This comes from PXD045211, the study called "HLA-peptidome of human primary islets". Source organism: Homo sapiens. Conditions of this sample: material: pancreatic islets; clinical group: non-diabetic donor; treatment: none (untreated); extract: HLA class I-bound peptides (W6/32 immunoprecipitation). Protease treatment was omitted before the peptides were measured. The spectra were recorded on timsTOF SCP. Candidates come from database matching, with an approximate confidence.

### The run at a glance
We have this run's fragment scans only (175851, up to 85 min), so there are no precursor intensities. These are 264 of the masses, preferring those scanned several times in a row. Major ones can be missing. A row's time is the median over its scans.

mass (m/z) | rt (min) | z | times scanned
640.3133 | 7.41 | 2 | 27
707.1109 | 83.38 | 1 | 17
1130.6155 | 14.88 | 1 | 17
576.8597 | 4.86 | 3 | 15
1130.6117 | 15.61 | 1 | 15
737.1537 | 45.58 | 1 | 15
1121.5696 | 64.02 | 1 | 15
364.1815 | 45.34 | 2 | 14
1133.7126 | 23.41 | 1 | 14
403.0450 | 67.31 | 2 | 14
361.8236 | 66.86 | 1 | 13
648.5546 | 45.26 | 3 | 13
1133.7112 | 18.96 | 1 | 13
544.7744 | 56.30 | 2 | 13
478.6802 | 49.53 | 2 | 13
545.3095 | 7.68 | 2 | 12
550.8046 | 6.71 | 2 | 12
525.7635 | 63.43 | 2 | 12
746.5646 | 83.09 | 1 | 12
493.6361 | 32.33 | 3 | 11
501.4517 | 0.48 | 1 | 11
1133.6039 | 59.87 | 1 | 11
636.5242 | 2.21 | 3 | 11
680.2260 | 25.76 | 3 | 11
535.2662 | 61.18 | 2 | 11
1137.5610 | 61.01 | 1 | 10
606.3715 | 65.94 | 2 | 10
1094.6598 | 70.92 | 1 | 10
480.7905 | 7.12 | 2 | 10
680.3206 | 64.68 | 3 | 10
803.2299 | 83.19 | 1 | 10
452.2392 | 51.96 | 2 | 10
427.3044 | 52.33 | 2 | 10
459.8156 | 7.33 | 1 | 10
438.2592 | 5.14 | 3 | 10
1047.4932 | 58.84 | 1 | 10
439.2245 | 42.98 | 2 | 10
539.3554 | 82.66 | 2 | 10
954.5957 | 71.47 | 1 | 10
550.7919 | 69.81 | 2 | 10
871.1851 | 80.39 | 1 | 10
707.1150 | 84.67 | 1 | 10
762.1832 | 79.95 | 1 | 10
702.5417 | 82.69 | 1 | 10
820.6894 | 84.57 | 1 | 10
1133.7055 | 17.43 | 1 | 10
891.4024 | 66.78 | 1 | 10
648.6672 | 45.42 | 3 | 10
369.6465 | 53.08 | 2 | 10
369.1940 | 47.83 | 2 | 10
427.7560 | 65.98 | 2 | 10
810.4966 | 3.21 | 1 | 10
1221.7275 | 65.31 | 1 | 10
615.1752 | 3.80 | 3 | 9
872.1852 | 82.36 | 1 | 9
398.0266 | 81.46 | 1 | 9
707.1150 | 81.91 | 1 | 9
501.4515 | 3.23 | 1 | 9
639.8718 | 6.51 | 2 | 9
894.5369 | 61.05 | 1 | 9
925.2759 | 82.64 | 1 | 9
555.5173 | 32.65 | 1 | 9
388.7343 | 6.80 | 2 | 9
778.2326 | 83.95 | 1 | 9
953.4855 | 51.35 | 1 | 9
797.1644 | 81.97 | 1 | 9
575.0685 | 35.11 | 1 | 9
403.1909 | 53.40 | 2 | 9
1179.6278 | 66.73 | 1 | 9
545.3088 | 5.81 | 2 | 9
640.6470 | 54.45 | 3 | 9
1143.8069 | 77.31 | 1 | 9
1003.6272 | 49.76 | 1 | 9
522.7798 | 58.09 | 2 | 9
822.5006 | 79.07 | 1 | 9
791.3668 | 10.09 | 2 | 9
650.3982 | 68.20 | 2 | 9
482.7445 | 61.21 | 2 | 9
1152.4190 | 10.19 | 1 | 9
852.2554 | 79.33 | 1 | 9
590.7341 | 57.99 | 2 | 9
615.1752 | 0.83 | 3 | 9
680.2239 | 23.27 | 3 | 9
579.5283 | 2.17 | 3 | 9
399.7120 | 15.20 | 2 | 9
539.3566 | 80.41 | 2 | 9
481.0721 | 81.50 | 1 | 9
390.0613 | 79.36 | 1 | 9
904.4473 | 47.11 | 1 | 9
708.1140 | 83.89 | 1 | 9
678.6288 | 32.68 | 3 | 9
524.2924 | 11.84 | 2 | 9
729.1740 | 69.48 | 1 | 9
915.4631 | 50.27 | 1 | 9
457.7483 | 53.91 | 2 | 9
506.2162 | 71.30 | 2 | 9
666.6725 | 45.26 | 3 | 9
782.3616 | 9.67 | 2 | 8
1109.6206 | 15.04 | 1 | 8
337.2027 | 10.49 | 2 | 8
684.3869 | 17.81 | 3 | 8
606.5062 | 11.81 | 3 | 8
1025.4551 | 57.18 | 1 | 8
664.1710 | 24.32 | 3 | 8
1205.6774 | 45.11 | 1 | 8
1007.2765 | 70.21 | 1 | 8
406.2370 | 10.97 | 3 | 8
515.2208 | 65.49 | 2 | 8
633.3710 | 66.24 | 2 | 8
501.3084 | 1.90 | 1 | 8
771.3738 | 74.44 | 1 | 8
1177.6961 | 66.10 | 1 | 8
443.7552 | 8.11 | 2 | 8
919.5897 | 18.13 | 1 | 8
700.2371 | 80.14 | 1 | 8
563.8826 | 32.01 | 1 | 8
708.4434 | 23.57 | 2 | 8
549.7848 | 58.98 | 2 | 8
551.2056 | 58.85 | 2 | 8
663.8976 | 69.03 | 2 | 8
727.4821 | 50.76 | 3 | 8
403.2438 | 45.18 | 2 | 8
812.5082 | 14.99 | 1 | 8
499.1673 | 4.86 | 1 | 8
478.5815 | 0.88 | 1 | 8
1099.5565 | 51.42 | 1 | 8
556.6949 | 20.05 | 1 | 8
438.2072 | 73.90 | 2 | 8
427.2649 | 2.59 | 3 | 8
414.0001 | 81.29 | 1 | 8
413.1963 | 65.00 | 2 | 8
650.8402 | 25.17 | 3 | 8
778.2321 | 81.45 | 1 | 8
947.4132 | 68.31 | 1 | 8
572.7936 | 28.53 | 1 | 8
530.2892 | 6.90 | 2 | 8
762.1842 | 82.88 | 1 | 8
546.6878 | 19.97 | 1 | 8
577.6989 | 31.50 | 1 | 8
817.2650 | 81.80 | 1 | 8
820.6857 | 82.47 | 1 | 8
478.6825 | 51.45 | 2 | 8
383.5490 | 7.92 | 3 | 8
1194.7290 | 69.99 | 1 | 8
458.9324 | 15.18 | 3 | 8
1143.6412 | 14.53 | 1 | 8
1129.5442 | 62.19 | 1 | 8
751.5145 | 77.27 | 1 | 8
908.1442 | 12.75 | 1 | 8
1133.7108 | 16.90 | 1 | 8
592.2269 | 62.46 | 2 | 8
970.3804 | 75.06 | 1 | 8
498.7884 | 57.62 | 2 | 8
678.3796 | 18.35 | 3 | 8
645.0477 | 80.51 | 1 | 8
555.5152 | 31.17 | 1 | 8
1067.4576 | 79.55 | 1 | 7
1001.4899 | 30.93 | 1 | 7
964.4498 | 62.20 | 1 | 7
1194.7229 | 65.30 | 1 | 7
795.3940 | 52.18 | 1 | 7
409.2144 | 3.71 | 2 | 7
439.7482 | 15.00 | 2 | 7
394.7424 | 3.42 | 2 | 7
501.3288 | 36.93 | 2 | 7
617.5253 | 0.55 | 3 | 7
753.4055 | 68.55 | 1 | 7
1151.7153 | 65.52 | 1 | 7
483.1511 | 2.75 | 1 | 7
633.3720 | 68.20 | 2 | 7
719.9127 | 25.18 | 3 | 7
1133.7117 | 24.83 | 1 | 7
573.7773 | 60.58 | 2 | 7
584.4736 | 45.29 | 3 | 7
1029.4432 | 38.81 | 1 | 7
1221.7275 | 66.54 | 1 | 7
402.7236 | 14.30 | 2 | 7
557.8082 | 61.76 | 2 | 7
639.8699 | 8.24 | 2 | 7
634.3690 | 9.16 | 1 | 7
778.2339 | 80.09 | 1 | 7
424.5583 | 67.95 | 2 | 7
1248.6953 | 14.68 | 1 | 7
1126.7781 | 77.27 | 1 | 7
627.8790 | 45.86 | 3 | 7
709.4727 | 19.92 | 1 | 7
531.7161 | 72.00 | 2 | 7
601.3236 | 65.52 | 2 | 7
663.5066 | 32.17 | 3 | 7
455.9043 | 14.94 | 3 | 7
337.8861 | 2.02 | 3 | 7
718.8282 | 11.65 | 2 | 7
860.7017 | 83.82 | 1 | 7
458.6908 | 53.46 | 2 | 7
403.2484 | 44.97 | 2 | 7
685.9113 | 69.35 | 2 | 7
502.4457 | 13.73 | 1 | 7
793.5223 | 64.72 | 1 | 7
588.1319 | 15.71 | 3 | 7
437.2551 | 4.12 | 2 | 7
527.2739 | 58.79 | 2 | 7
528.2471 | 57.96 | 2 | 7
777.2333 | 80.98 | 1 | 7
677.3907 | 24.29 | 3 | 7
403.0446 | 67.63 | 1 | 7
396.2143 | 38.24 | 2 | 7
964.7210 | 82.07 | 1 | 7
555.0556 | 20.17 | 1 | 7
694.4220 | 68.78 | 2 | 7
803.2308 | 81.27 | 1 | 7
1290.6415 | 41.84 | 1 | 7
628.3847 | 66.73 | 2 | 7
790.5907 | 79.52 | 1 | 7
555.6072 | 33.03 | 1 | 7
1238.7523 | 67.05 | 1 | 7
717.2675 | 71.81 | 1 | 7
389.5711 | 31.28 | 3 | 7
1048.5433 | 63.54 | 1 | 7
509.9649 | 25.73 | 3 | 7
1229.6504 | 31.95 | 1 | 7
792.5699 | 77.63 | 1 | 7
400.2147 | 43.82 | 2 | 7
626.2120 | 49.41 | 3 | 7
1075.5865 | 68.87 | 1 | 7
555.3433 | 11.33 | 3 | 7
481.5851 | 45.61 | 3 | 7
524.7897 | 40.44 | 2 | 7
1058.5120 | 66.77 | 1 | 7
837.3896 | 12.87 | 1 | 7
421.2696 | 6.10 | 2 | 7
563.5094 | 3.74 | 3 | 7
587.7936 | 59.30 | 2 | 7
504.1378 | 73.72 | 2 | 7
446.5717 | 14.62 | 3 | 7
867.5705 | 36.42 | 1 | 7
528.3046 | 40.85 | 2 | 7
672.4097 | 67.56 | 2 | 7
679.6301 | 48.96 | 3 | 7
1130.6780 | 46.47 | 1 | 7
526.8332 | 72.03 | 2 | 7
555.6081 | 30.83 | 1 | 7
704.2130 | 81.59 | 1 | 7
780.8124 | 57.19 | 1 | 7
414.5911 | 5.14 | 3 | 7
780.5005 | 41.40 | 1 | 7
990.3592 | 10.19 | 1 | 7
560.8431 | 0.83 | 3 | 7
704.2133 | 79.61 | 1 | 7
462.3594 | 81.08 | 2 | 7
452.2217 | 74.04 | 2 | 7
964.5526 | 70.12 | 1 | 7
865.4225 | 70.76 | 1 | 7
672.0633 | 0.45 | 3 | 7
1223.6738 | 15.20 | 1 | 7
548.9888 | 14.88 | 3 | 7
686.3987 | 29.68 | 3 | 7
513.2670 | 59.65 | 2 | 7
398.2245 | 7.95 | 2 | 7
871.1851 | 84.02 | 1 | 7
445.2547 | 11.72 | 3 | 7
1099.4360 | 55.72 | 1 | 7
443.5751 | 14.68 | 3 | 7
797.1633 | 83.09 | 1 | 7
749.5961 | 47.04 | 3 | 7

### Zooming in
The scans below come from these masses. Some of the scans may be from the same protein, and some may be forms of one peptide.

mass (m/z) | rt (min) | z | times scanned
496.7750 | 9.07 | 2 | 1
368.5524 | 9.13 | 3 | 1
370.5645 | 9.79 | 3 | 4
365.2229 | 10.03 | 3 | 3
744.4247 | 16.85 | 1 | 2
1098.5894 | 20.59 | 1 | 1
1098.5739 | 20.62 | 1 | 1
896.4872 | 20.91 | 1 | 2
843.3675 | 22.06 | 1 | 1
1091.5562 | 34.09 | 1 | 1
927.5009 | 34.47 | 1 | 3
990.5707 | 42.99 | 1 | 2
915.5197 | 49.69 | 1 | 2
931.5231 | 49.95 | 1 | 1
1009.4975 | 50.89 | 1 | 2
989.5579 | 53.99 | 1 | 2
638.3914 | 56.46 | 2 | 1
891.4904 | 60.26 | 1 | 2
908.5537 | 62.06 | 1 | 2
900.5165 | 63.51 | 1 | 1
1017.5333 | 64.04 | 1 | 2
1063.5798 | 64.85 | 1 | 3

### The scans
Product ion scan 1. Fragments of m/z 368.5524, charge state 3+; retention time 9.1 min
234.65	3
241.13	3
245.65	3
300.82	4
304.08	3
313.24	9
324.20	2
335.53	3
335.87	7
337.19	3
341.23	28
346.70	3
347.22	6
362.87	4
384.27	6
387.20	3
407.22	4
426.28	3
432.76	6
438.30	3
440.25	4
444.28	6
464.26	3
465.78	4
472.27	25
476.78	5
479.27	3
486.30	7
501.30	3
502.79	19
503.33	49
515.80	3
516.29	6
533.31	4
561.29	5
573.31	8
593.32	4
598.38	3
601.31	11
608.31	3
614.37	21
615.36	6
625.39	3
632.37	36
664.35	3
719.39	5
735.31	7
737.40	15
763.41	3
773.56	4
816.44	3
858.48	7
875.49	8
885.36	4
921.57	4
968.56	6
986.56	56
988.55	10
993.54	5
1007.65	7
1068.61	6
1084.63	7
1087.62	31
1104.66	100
Putative peptide: RLAMETRKV
ID confidence: 99%
Close rivals: none close
Annotation:
313.24	a3
324.20	b3-NH3
341.23	b3
362.87	parent-NH3 3+
384.27	y3-H2O
387.20	ETR internal
444.28	a4
472.27	b4
486.30	y4-NH3
503.33	y4
573.31	a5
601.31	b5
614.37	y5-H2O
615.36	y5-NH3
632.37	y5
763.41	y6
816.44	y7-H2O
858.48	b7
968.56	b8-H2O
986.56	b8

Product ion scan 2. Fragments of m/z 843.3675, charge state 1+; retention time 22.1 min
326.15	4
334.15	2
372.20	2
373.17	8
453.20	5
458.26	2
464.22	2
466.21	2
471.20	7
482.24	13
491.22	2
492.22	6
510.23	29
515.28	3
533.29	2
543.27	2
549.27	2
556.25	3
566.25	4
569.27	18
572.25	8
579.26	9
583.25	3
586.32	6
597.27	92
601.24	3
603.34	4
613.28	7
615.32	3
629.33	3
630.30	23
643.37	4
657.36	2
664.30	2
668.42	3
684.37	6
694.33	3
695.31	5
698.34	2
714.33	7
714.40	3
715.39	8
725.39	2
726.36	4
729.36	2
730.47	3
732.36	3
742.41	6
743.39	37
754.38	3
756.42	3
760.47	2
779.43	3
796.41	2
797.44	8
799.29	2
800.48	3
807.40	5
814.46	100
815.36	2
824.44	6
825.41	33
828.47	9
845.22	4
Putative peptide: (ac)-SAATHSPM
ID confidence: 99%
Close rivals: none close
Annotation:
326.15	THS internal
334.15	y3
373.17	b4
453.20	y4-H2O
471.20	y4
482.24	a5
492.22	b5-H2O
510.23	b5
569.27	a6
572.25	y5
579.26	b6-H2O
597.27	b6
694.33	b7
714.33	y7

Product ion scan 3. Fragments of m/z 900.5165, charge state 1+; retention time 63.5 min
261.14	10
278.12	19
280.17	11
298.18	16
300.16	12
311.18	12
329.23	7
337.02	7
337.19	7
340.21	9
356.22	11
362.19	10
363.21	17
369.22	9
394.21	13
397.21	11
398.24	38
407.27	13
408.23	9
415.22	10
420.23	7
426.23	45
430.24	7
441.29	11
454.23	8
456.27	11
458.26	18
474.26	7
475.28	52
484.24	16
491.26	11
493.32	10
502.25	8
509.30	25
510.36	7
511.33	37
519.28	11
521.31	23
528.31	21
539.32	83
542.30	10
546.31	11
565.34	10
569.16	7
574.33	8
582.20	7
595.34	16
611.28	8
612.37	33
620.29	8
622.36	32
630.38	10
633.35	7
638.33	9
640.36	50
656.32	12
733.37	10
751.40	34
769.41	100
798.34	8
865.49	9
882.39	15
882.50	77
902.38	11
Putative peptide: GPLSALTEL
ID confidence: 90%
Close rivals: KAPEITEL [10%]
Annotation for the first candidate:
261.14	y2
362.19	y3
369.22	PLSA internal
398.24	a5
408.23	b5-H2O
415.22	ALTE internal
426.23	b5
475.28	y4
511.33	a6
521.31	b6-H2O
528.31	y5-H2O
539.32	b6
546.31	y5
612.37	a7
622.36	b7-H2O
633.35	y6
640.36	b7
751.40	b8-H2O
769.41	b8
882.50	parent-H2O

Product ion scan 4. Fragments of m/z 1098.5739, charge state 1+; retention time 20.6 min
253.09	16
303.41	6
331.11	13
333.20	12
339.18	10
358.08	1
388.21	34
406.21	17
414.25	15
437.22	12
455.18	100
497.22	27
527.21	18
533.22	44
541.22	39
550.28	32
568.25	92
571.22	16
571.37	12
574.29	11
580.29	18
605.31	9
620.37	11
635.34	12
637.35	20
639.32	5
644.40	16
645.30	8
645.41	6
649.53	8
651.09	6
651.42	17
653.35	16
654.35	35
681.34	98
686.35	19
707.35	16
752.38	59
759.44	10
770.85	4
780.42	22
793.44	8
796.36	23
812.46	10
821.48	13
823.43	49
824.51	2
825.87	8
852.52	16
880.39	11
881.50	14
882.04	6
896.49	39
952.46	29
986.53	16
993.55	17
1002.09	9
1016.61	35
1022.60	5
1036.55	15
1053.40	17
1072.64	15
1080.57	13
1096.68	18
Putative peptide: AMHDIIAAEK
ID confidence: 99%
Close rivals: none close
Annotation:
455.18	b4
497.22	MHDI internal
568.25	b5
644.40	y6
645.41	y6 iso1
653.35	a6
681.34	b6
752.38	b7
759.44	y7
823.43	b8
896.49	y8
952.46	b9
1080.57	parent-H2O

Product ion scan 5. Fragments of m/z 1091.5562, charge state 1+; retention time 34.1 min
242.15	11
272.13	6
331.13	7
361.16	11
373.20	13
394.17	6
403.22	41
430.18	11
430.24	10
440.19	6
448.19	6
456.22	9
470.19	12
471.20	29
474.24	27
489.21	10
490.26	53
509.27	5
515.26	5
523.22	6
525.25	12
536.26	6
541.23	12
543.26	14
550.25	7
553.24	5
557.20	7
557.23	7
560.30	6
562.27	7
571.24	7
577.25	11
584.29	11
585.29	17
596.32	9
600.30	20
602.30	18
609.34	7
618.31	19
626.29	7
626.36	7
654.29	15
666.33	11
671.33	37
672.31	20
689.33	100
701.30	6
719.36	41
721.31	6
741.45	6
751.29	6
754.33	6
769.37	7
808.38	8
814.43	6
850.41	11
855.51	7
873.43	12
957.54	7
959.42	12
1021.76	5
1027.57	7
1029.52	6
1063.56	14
Putative peptide: IQMTQSPSSL
ID confidence: 99%
Close rivals: none close
Annotation:
242.15	b2
272.13	SPS internal
361.16	QMT internal
373.20	b3
403.22	y4
448.19	MTQS internal
474.24	b4
489.21	QMTQ internal
490.26	y5
584.29	b5-H2O
585.29	b5-NH3
600.30	y6-H2O
602.30	b5
618.31	y6
671.33	b6-H2O
672.31	b6-NH3
689.33	b6
719.36	y7
769.37	b7-NH3
850.41	y8
873.43	b8

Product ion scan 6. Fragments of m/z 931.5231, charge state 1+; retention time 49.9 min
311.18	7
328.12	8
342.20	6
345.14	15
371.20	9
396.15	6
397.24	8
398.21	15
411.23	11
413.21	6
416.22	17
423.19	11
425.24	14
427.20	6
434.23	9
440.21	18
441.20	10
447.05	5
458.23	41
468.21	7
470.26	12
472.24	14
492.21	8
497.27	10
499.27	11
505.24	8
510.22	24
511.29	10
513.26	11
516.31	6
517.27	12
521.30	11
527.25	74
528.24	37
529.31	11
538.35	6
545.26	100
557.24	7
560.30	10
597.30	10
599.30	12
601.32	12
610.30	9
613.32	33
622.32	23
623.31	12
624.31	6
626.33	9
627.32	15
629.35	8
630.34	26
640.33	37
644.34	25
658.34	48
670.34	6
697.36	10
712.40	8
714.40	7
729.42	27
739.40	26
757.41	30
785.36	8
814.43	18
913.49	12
Putative peptide: SLSQELVGV
ID confidence: 99%
Close rivals: none close
Annotation:
342.20	ELV internal
345.14	SQE internal
371.20	QEL internal
398.21	b4-H2O
416.22	b4
458.23	LSQE internal
470.26	QELV internal
516.31	y5
517.27	a5
527.25	b5-H2O
528.24	b5-NH3
545.26	b5
630.34	a6
640.33	b6-H2O
658.34	b6
729.42	a7
739.40	b7-H2O
757.41	b7
814.43	b8
913.49	parent-H2O

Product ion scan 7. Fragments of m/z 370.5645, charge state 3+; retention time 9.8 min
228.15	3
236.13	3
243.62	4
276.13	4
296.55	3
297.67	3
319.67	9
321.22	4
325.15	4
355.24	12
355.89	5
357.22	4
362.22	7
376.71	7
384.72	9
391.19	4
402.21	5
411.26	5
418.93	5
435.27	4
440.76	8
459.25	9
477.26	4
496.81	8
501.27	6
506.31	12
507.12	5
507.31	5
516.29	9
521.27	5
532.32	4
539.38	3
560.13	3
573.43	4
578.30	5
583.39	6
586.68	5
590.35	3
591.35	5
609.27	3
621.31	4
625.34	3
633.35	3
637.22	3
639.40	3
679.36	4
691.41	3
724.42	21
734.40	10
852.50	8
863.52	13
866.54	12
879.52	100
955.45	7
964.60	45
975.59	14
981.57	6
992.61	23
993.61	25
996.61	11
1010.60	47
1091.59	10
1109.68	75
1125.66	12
Putative peptide: none found

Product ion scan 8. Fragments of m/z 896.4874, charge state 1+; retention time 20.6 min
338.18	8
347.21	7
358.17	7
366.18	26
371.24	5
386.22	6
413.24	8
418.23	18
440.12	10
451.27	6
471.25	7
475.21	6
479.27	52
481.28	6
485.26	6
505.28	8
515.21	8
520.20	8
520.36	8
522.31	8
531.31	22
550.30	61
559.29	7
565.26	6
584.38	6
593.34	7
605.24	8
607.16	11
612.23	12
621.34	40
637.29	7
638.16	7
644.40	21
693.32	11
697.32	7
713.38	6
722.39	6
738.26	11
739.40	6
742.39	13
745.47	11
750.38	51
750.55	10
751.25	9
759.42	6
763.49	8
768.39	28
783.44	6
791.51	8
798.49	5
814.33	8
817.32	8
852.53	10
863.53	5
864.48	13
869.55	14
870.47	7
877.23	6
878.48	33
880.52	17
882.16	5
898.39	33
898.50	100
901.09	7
Compared with scan 4, this peptide measures about 202.09 Da lighter. The peaks in common include that scan's y6. Shifted by that mass: that scan's b7 to 550.30 (b5 here), b8 to 621.34 (b6 here), b9 to 750.38 (b7 here).
Putative peptide: HDIIAAEK
ID confidence: 99%
Close rivals: none close
Annotation:
338.18	a3
366.18	b3
413.24	DIIA internal
418.23	y4
451.27	a4
479.27	b4
522.31	a5
531.31	y5
550.30	b5
593.34	a6
621.34	b6
644.40	y6
722.39	a7
742.39	y7-NH3
750.38	b7
759.42	y7
878.48	parent-H2O

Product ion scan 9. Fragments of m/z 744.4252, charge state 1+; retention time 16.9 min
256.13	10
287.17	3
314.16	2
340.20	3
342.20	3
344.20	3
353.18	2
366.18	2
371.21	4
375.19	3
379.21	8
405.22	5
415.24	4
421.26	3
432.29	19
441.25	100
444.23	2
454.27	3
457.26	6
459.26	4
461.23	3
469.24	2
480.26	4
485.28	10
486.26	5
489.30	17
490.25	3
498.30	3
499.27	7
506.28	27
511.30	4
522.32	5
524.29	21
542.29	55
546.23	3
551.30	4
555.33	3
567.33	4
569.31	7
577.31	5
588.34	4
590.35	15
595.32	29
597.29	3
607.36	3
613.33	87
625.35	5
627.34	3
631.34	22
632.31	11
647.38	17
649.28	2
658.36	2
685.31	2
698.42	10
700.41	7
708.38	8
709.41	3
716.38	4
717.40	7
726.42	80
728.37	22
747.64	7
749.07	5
Putative peptide: PGTGKTAI
ID confidence: 85%
Close rivals: PGTGKTAL [10%]
Annotation for the first candidate:
256.13	b3
287.17	TGK internal
344.20	GTGK internal
432.29	y4
441.25	b5
489.30	y5
524.29	b6-H2O
542.29	b6
590.35	y6
595.32	b7-H2O
613.33	b7
647.38	y7
726.42	parent-H2O

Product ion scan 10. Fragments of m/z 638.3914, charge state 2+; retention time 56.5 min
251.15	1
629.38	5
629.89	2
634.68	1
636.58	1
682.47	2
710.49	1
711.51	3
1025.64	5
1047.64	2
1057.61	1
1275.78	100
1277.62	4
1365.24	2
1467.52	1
Putative peptide: HLTELALRLPL
ID confidence: 85%
Close rivals: none close
Annotation:
251.15	b2
629.38	parent-H2O 2+
629.89	parent-NH3 2+
682.47	y6
1025.64	y9
1047.64	b9
1275.78	parent

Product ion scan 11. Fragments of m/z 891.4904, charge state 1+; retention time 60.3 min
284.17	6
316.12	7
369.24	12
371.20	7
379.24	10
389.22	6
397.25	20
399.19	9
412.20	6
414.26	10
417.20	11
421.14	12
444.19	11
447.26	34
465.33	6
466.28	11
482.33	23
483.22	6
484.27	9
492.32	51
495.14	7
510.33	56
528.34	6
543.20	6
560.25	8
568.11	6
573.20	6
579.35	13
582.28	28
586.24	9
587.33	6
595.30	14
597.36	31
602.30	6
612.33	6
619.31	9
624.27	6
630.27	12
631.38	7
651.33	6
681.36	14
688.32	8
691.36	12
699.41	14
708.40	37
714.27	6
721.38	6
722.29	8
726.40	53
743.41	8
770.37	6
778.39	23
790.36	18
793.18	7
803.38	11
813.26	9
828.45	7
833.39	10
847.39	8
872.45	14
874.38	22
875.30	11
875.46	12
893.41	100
Putative peptide: LPVSLSEF
ID confidence: 99%
Close rivals: none close
Annotation:
284.17	PVS internal
369.24	a4
379.24	b4-H2O
397.25	b4
417.20	SLSE internal
482.33	a5
484.27	PVSLS internal
492.32	b5-H2O
510.33	b5
579.35	b6-H2O
582.28	y5
597.36	b6
681.36	y6
708.40	b7-H2O
726.40	b7
778.39	y7

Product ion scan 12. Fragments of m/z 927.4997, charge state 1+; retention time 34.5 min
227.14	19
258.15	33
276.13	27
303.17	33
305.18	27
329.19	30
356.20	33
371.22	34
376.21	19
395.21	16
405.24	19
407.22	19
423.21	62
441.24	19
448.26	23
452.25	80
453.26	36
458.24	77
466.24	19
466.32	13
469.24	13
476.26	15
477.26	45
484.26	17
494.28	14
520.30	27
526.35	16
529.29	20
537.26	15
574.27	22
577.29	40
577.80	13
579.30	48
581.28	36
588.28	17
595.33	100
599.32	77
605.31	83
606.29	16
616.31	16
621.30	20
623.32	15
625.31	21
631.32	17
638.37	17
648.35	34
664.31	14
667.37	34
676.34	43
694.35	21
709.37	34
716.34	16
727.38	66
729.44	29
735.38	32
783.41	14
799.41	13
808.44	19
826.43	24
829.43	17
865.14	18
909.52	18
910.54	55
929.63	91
Putative peptide: TVGAFFASK
ID confidence: 99%
Close rivals: none close
Annotation:
258.15	b3
276.13	GAF internal
305.18	y3
329.19	b4
423.21	GAFF internal
448.26	a5
452.25	y4
453.26	y4 iso1
458.24	b5-H2O
476.26	b5
595.33	a6
599.32	y5
605.31	b6-H2O
623.32	b6
676.34	b7-H2O
694.35	b7
709.37	y7-H2O
727.38	y7
808.44	y8-H2O
826.43	y8

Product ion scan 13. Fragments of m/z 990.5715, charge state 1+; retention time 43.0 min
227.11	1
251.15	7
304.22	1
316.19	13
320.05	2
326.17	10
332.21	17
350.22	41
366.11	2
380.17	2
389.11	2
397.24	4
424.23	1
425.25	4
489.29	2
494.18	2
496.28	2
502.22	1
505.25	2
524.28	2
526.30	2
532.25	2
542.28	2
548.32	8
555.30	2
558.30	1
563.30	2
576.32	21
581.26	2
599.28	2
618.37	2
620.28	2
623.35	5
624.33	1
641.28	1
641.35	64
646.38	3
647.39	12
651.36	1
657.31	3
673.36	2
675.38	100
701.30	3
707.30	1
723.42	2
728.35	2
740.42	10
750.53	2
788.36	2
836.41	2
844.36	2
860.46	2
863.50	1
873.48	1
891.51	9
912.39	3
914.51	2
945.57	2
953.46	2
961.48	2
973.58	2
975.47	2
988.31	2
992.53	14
Putative peptide: HLVPEVPTV
ID confidence: 99%
Close rivals: none close
Annotation:
227.11	PE internal
251.15	b2
316.19	y3
326.17	VPE internal
350.22	b3
397.24	y4-H2O
425.25	VPEV internal
524.28	PEVPT internal
548.32	a5
558.30	b5-H2O
576.32	b5
641.35	y6
647.39	a6
675.38	b6
740.42	y7
873.48	b8

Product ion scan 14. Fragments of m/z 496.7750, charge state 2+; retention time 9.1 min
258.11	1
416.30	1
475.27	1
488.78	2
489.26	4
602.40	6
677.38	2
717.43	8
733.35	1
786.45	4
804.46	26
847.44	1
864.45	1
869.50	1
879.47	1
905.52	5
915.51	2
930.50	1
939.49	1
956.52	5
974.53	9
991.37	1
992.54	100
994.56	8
Putative peptide: STSDSVRLK
ID confidence: 99%
Close rivals: none close
Annotation:
258.11	b3-H2O
416.30	y3
602.40	y5
717.43	y6
733.35	b7
786.45	y7-H2O
804.46	y7
905.52	y8
992.54	parent

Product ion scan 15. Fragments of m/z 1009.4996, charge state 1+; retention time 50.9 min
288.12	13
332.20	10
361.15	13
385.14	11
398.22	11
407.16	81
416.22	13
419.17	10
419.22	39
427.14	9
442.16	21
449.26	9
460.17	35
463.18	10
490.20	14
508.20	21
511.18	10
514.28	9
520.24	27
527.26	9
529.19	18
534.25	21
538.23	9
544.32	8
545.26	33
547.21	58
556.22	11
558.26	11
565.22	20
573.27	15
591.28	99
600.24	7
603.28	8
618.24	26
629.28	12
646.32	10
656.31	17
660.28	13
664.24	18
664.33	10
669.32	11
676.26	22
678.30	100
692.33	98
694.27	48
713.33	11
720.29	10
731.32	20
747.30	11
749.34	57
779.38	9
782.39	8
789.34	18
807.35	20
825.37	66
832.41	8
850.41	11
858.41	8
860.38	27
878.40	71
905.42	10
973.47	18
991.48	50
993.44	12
Putative peptide: ALFSGDTGEI
ID confidence: 99%
Close rivals: none close
Annotation:
288.12	TGE internal
332.20	b3
407.16	FSGD internal
419.22	b4
534.25	y5
573.27	b6-H2O
591.28	b6
660.28	y7-H2O
664.33	a7
678.30	y7
692.33	b7
749.34	b8
807.35	y8-H2O
825.37	y8
850.41	a9
860.38	b9-H2O
878.40	b9
991.48	parent-H2O

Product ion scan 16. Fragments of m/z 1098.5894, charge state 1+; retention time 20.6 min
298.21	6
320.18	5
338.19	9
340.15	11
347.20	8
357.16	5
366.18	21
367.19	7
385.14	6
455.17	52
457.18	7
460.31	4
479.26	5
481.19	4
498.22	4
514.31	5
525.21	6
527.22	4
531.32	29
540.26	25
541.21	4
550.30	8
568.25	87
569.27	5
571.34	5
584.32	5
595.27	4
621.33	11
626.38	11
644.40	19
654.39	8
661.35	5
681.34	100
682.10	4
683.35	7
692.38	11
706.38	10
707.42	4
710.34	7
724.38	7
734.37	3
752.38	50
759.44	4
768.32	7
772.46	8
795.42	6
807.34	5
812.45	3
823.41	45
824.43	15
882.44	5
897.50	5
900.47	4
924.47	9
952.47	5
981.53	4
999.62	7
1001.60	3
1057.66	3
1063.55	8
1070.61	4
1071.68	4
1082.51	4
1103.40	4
Same precursor as scan 4 and at about the same time. Shared peaks include scan 4's b4, b5, b6, b7, b9, y6 and y7.
Putative peptide: AMHDIIAAEK
ID confidence: 90%
Close rivals: none close
Annotation:
298.21	IIA internal
340.15	b3
347.20	y3
366.18	HDI internal
455.17	b4
479.26	HDII internal
514.31	y5-NH3
531.32	y5
540.26	a5
568.25	b5
569.27	b5 iso1
626.38	y6-H2O
644.40	y6
681.34	b6
724.38	a7
734.37	b7-H2O
752.38	b7
759.44	y7
795.42	a8
823.41	b8
824.43	b8 iso1
924.47	a9
952.47	b9

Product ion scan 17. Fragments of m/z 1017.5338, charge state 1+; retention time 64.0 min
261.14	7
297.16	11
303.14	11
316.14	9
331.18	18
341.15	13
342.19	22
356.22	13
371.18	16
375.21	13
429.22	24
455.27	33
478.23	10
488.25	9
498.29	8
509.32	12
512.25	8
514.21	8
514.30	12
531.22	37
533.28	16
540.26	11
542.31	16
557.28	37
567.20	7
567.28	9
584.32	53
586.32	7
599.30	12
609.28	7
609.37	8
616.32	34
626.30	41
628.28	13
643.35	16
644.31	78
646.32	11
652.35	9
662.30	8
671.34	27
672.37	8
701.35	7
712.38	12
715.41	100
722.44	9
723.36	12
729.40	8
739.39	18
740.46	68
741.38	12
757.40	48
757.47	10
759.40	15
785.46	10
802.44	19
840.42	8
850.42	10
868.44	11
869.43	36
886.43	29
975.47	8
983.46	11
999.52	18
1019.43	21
Putative peptide: SQSPMLLEL
ID confidence: 99%
Close rivals: none close
Annotation:
261.14	y2
303.14	b3
316.14	SPM internal
342.19	PML internal
356.22	y3-H2O
429.22	SPML internal
455.27	PMLL internal
514.21	b5-NH3
531.22	b5
584.32	PMLLE internal
616.32	a6
626.30	b6-H2O
644.31	b6
715.41	y6
729.40	a7
739.39	b7-H2O
757.40	b7
802.44	y7
868.44	b8-H2O
869.43	b8-NH3
886.43	b8
999.52	parent-H2O

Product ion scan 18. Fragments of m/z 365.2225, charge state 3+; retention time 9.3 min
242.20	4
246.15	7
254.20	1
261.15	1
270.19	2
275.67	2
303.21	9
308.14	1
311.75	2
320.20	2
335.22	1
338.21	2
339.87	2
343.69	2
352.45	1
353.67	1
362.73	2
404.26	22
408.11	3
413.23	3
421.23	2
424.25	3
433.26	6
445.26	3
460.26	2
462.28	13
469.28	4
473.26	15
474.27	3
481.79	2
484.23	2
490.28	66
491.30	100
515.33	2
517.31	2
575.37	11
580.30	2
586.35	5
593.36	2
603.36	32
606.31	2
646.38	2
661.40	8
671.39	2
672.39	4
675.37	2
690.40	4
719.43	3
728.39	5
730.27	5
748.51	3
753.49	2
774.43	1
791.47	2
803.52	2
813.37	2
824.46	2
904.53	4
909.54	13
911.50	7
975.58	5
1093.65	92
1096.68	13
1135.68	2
Putative peptide: RIYGLSTKR
ID confidence: 99%
Close rivals: none close
Annotation:
242.20	a2
246.15	y4 2+
270.19	b2
303.21	y2
404.26	y3
433.26	b3
460.26	b8 2+
462.28	a4
469.28	y8 2+
473.26	b4-NH3
474.27	y4-NH3
490.28	b4
491.30	y4
575.37	a5
586.35	b5-NH3
603.36	b5
661.40	y6
672.39	b6-H2O
690.40	b6
774.43	b7-NH3
824.46	y7
1093.65	parent

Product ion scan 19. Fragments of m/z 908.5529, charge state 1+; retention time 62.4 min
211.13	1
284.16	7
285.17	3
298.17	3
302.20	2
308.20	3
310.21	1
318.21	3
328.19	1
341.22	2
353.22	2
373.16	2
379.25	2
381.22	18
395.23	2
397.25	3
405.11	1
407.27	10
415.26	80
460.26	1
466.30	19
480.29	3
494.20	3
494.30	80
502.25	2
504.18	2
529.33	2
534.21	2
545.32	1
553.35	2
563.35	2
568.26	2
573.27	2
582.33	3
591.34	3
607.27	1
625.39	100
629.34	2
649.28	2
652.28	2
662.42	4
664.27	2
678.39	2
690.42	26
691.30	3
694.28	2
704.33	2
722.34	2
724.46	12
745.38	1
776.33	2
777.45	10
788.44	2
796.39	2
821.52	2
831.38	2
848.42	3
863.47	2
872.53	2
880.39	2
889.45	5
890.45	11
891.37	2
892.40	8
Putative peptide: SPVPIPVSL
ID confidence: 99%
Close rivals: none close
Annotation:
284.16	b3
285.17	b3 iso1
308.20	PIP internal
310.21	VPI internal
318.21	y3
353.22	a4
381.22	b4
397.25	y4-H2O
407.27	PVPI internal
415.26	y4
466.30	a5
494.30	b5
563.35	a6
591.34	b6
625.39	y6
662.42	a7
690.42	b7
724.46	y7
777.45	b8
821.52	y8

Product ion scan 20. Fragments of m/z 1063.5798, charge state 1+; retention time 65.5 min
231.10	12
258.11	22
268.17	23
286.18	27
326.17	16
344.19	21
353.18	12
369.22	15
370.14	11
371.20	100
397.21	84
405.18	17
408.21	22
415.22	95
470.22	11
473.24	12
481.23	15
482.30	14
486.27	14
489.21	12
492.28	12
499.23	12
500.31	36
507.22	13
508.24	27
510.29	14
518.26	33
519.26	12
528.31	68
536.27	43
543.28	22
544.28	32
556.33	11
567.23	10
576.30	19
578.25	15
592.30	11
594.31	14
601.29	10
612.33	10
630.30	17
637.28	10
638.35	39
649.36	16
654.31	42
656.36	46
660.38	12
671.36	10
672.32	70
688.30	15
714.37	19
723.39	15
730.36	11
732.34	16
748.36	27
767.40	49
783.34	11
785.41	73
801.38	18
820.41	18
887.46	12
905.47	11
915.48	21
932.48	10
Putative peptide: ALTEIQEFI
ID confidence: 99%
Close rivals: none close
Annotation:
231.10	TE internal
258.11	QE internal
286.18	b3
326.17	LTE-H2O internal
344.19	LTE internal
353.18	EIQ-H2O internal
371.20	EIQ internal
397.21	b4-H2O
405.18	QEF internal
408.21	y3
415.22	b4
500.31	a5
510.29	b5-H2O
518.26	y4-H2O
519.26	y4-H2O iso1
528.31	b5
536.27	y4
649.36	y5
656.36	b6
767.40	b7-H2O
785.41	b7
932.48	b8

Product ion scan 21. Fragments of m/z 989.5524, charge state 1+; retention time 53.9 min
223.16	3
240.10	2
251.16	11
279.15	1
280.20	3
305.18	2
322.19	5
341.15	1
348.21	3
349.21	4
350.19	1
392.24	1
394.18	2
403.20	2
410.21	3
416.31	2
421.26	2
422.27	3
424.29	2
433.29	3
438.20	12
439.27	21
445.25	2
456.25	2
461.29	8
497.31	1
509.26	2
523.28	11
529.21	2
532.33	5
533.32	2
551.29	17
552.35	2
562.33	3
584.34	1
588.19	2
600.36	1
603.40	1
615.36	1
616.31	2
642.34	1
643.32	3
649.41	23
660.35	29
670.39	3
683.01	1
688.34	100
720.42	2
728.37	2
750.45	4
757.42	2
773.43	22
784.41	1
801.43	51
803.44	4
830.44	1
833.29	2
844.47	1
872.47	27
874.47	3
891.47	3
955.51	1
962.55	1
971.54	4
Putative peptide: (pyro)-QQTPLHLAV
ID confidence: 99%
Close rivals: none close
Annotation:
240.10	b2
322.19	HLA internal
341.15	b3
348.21	PLH internal
410.21	a4
421.26	y4-H2O
438.20	b4
439.27	y4
461.29	PLHL internal
523.28	a5
532.33	PLHLA internal
533.32	PLHLA internal iso1
551.29	b5
552.35	y5
649.41	y6
660.35	a6
688.34	b6
750.45	y7
773.43	a7
784.41	b7-NH3
801.43	b7
844.47	a8
872.47	b8
971.54	parent-H2O

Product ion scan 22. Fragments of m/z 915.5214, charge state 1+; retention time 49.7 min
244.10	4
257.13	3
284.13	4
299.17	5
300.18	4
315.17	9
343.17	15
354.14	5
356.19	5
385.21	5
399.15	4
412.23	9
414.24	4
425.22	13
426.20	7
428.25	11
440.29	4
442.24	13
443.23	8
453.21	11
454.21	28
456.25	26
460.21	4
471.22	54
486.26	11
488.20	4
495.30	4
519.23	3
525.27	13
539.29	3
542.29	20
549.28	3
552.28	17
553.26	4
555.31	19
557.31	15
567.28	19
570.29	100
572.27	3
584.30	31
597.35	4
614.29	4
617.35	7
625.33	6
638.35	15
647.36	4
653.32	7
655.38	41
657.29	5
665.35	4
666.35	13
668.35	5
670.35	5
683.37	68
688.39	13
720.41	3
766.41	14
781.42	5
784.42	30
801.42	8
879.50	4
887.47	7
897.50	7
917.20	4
Putative peptide: VQAGDVITI
ID confidence: 99%
Close rivals: none close
Annotation:
244.10	AGD internal
257.13	QAG internal
299.17	b3
356.19	b4
385.21	GDVI internal
443.23	a5
453.21	b5-H2O
471.22	b5
542.29	a6
552.28	b6-H2O
553.26	b6-NH3
570.29	b6
617.35	y6
655.38	a7
665.35	b7-H2O
666.35	b7-NH3
683.37	b7
688.39	y7
766.41	b8-H2O
784.42	b8
897.50	parent-H2O

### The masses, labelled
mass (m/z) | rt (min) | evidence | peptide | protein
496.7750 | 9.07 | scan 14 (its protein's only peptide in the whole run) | STSDSVRLK | TCEA1 (rests on one peptide)
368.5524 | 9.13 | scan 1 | RLAMETRKV | VPS35L
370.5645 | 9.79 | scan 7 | unknown | -
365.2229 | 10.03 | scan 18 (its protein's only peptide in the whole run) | RIYGLSTKR | OSMR (rests on one peptide)
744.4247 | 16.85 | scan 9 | PGTGKTAI | RUVBL2 (or a close relative)
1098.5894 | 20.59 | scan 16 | AMHDIIAAEK | PRKDC
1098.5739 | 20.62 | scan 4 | AMHDIIAAEK | PRKDC
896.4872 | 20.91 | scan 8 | HDIIAAEK | PRKDC
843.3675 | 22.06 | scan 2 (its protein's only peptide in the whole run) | (ac)-SAATHSPM | BAG3 (rests on one peptide)
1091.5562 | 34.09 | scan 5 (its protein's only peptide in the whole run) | IQMTQSPSSL | IGKV1D-16 (or a close relative) (rests on one peptide)
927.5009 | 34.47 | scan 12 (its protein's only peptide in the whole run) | TVGAFFASK | BCL2L2 (rests on one peptide)
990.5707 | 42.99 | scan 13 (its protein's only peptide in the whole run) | HLVPEVPTV | ZBTB7B (rests on one peptide)
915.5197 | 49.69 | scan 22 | VQAGDVITI | RUVBL2
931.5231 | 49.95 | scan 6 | SLSQELVGV | ZNF318
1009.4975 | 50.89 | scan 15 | ALFSGDTGEI | RUVBL2
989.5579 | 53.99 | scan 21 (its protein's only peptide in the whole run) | (pyro)-QQTPLHLAV | NFKBIA (rests on one peptide)
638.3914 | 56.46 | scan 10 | HLTELALRLPL | VPS35L
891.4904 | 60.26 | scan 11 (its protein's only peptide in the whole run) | LPVSLSEF | NPRL3 (rests on one peptide)
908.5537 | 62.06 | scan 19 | SPVPIPVSL | AMBRA1
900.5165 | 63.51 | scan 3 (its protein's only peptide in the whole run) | GPLSALTEL | BNIP1 (rests on one peptide)
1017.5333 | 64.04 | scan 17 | SQSPMLLEL | PRKDC
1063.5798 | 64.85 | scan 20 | ALTEIQEFI | PRKDC

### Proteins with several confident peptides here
- Scans 1 and 10: 2 peptides of VPS35 endosomal protein-sorting factor-like (VPS35L, Q7Z3J2). These scans cover residues 680-688 and 949-959 of its 963 residues.
- Scans 4, 8, 16, 17 and 20: 4 peptides of DNA-dependent protein kinase catalytic subunit (PRKDC, P78527). These scans cover residues 1302-1311, 1753-1761 and 3134-3142 of its 4128 residues.
- Scans 9, 15 and 22: 3 peptides of RuvB-like 2 (RUVBL2, Q9Y230). These scans cover residues 79-86, 187-195 and 259-268 of its 463 residues. 1 of the peptides could also come from a close relative.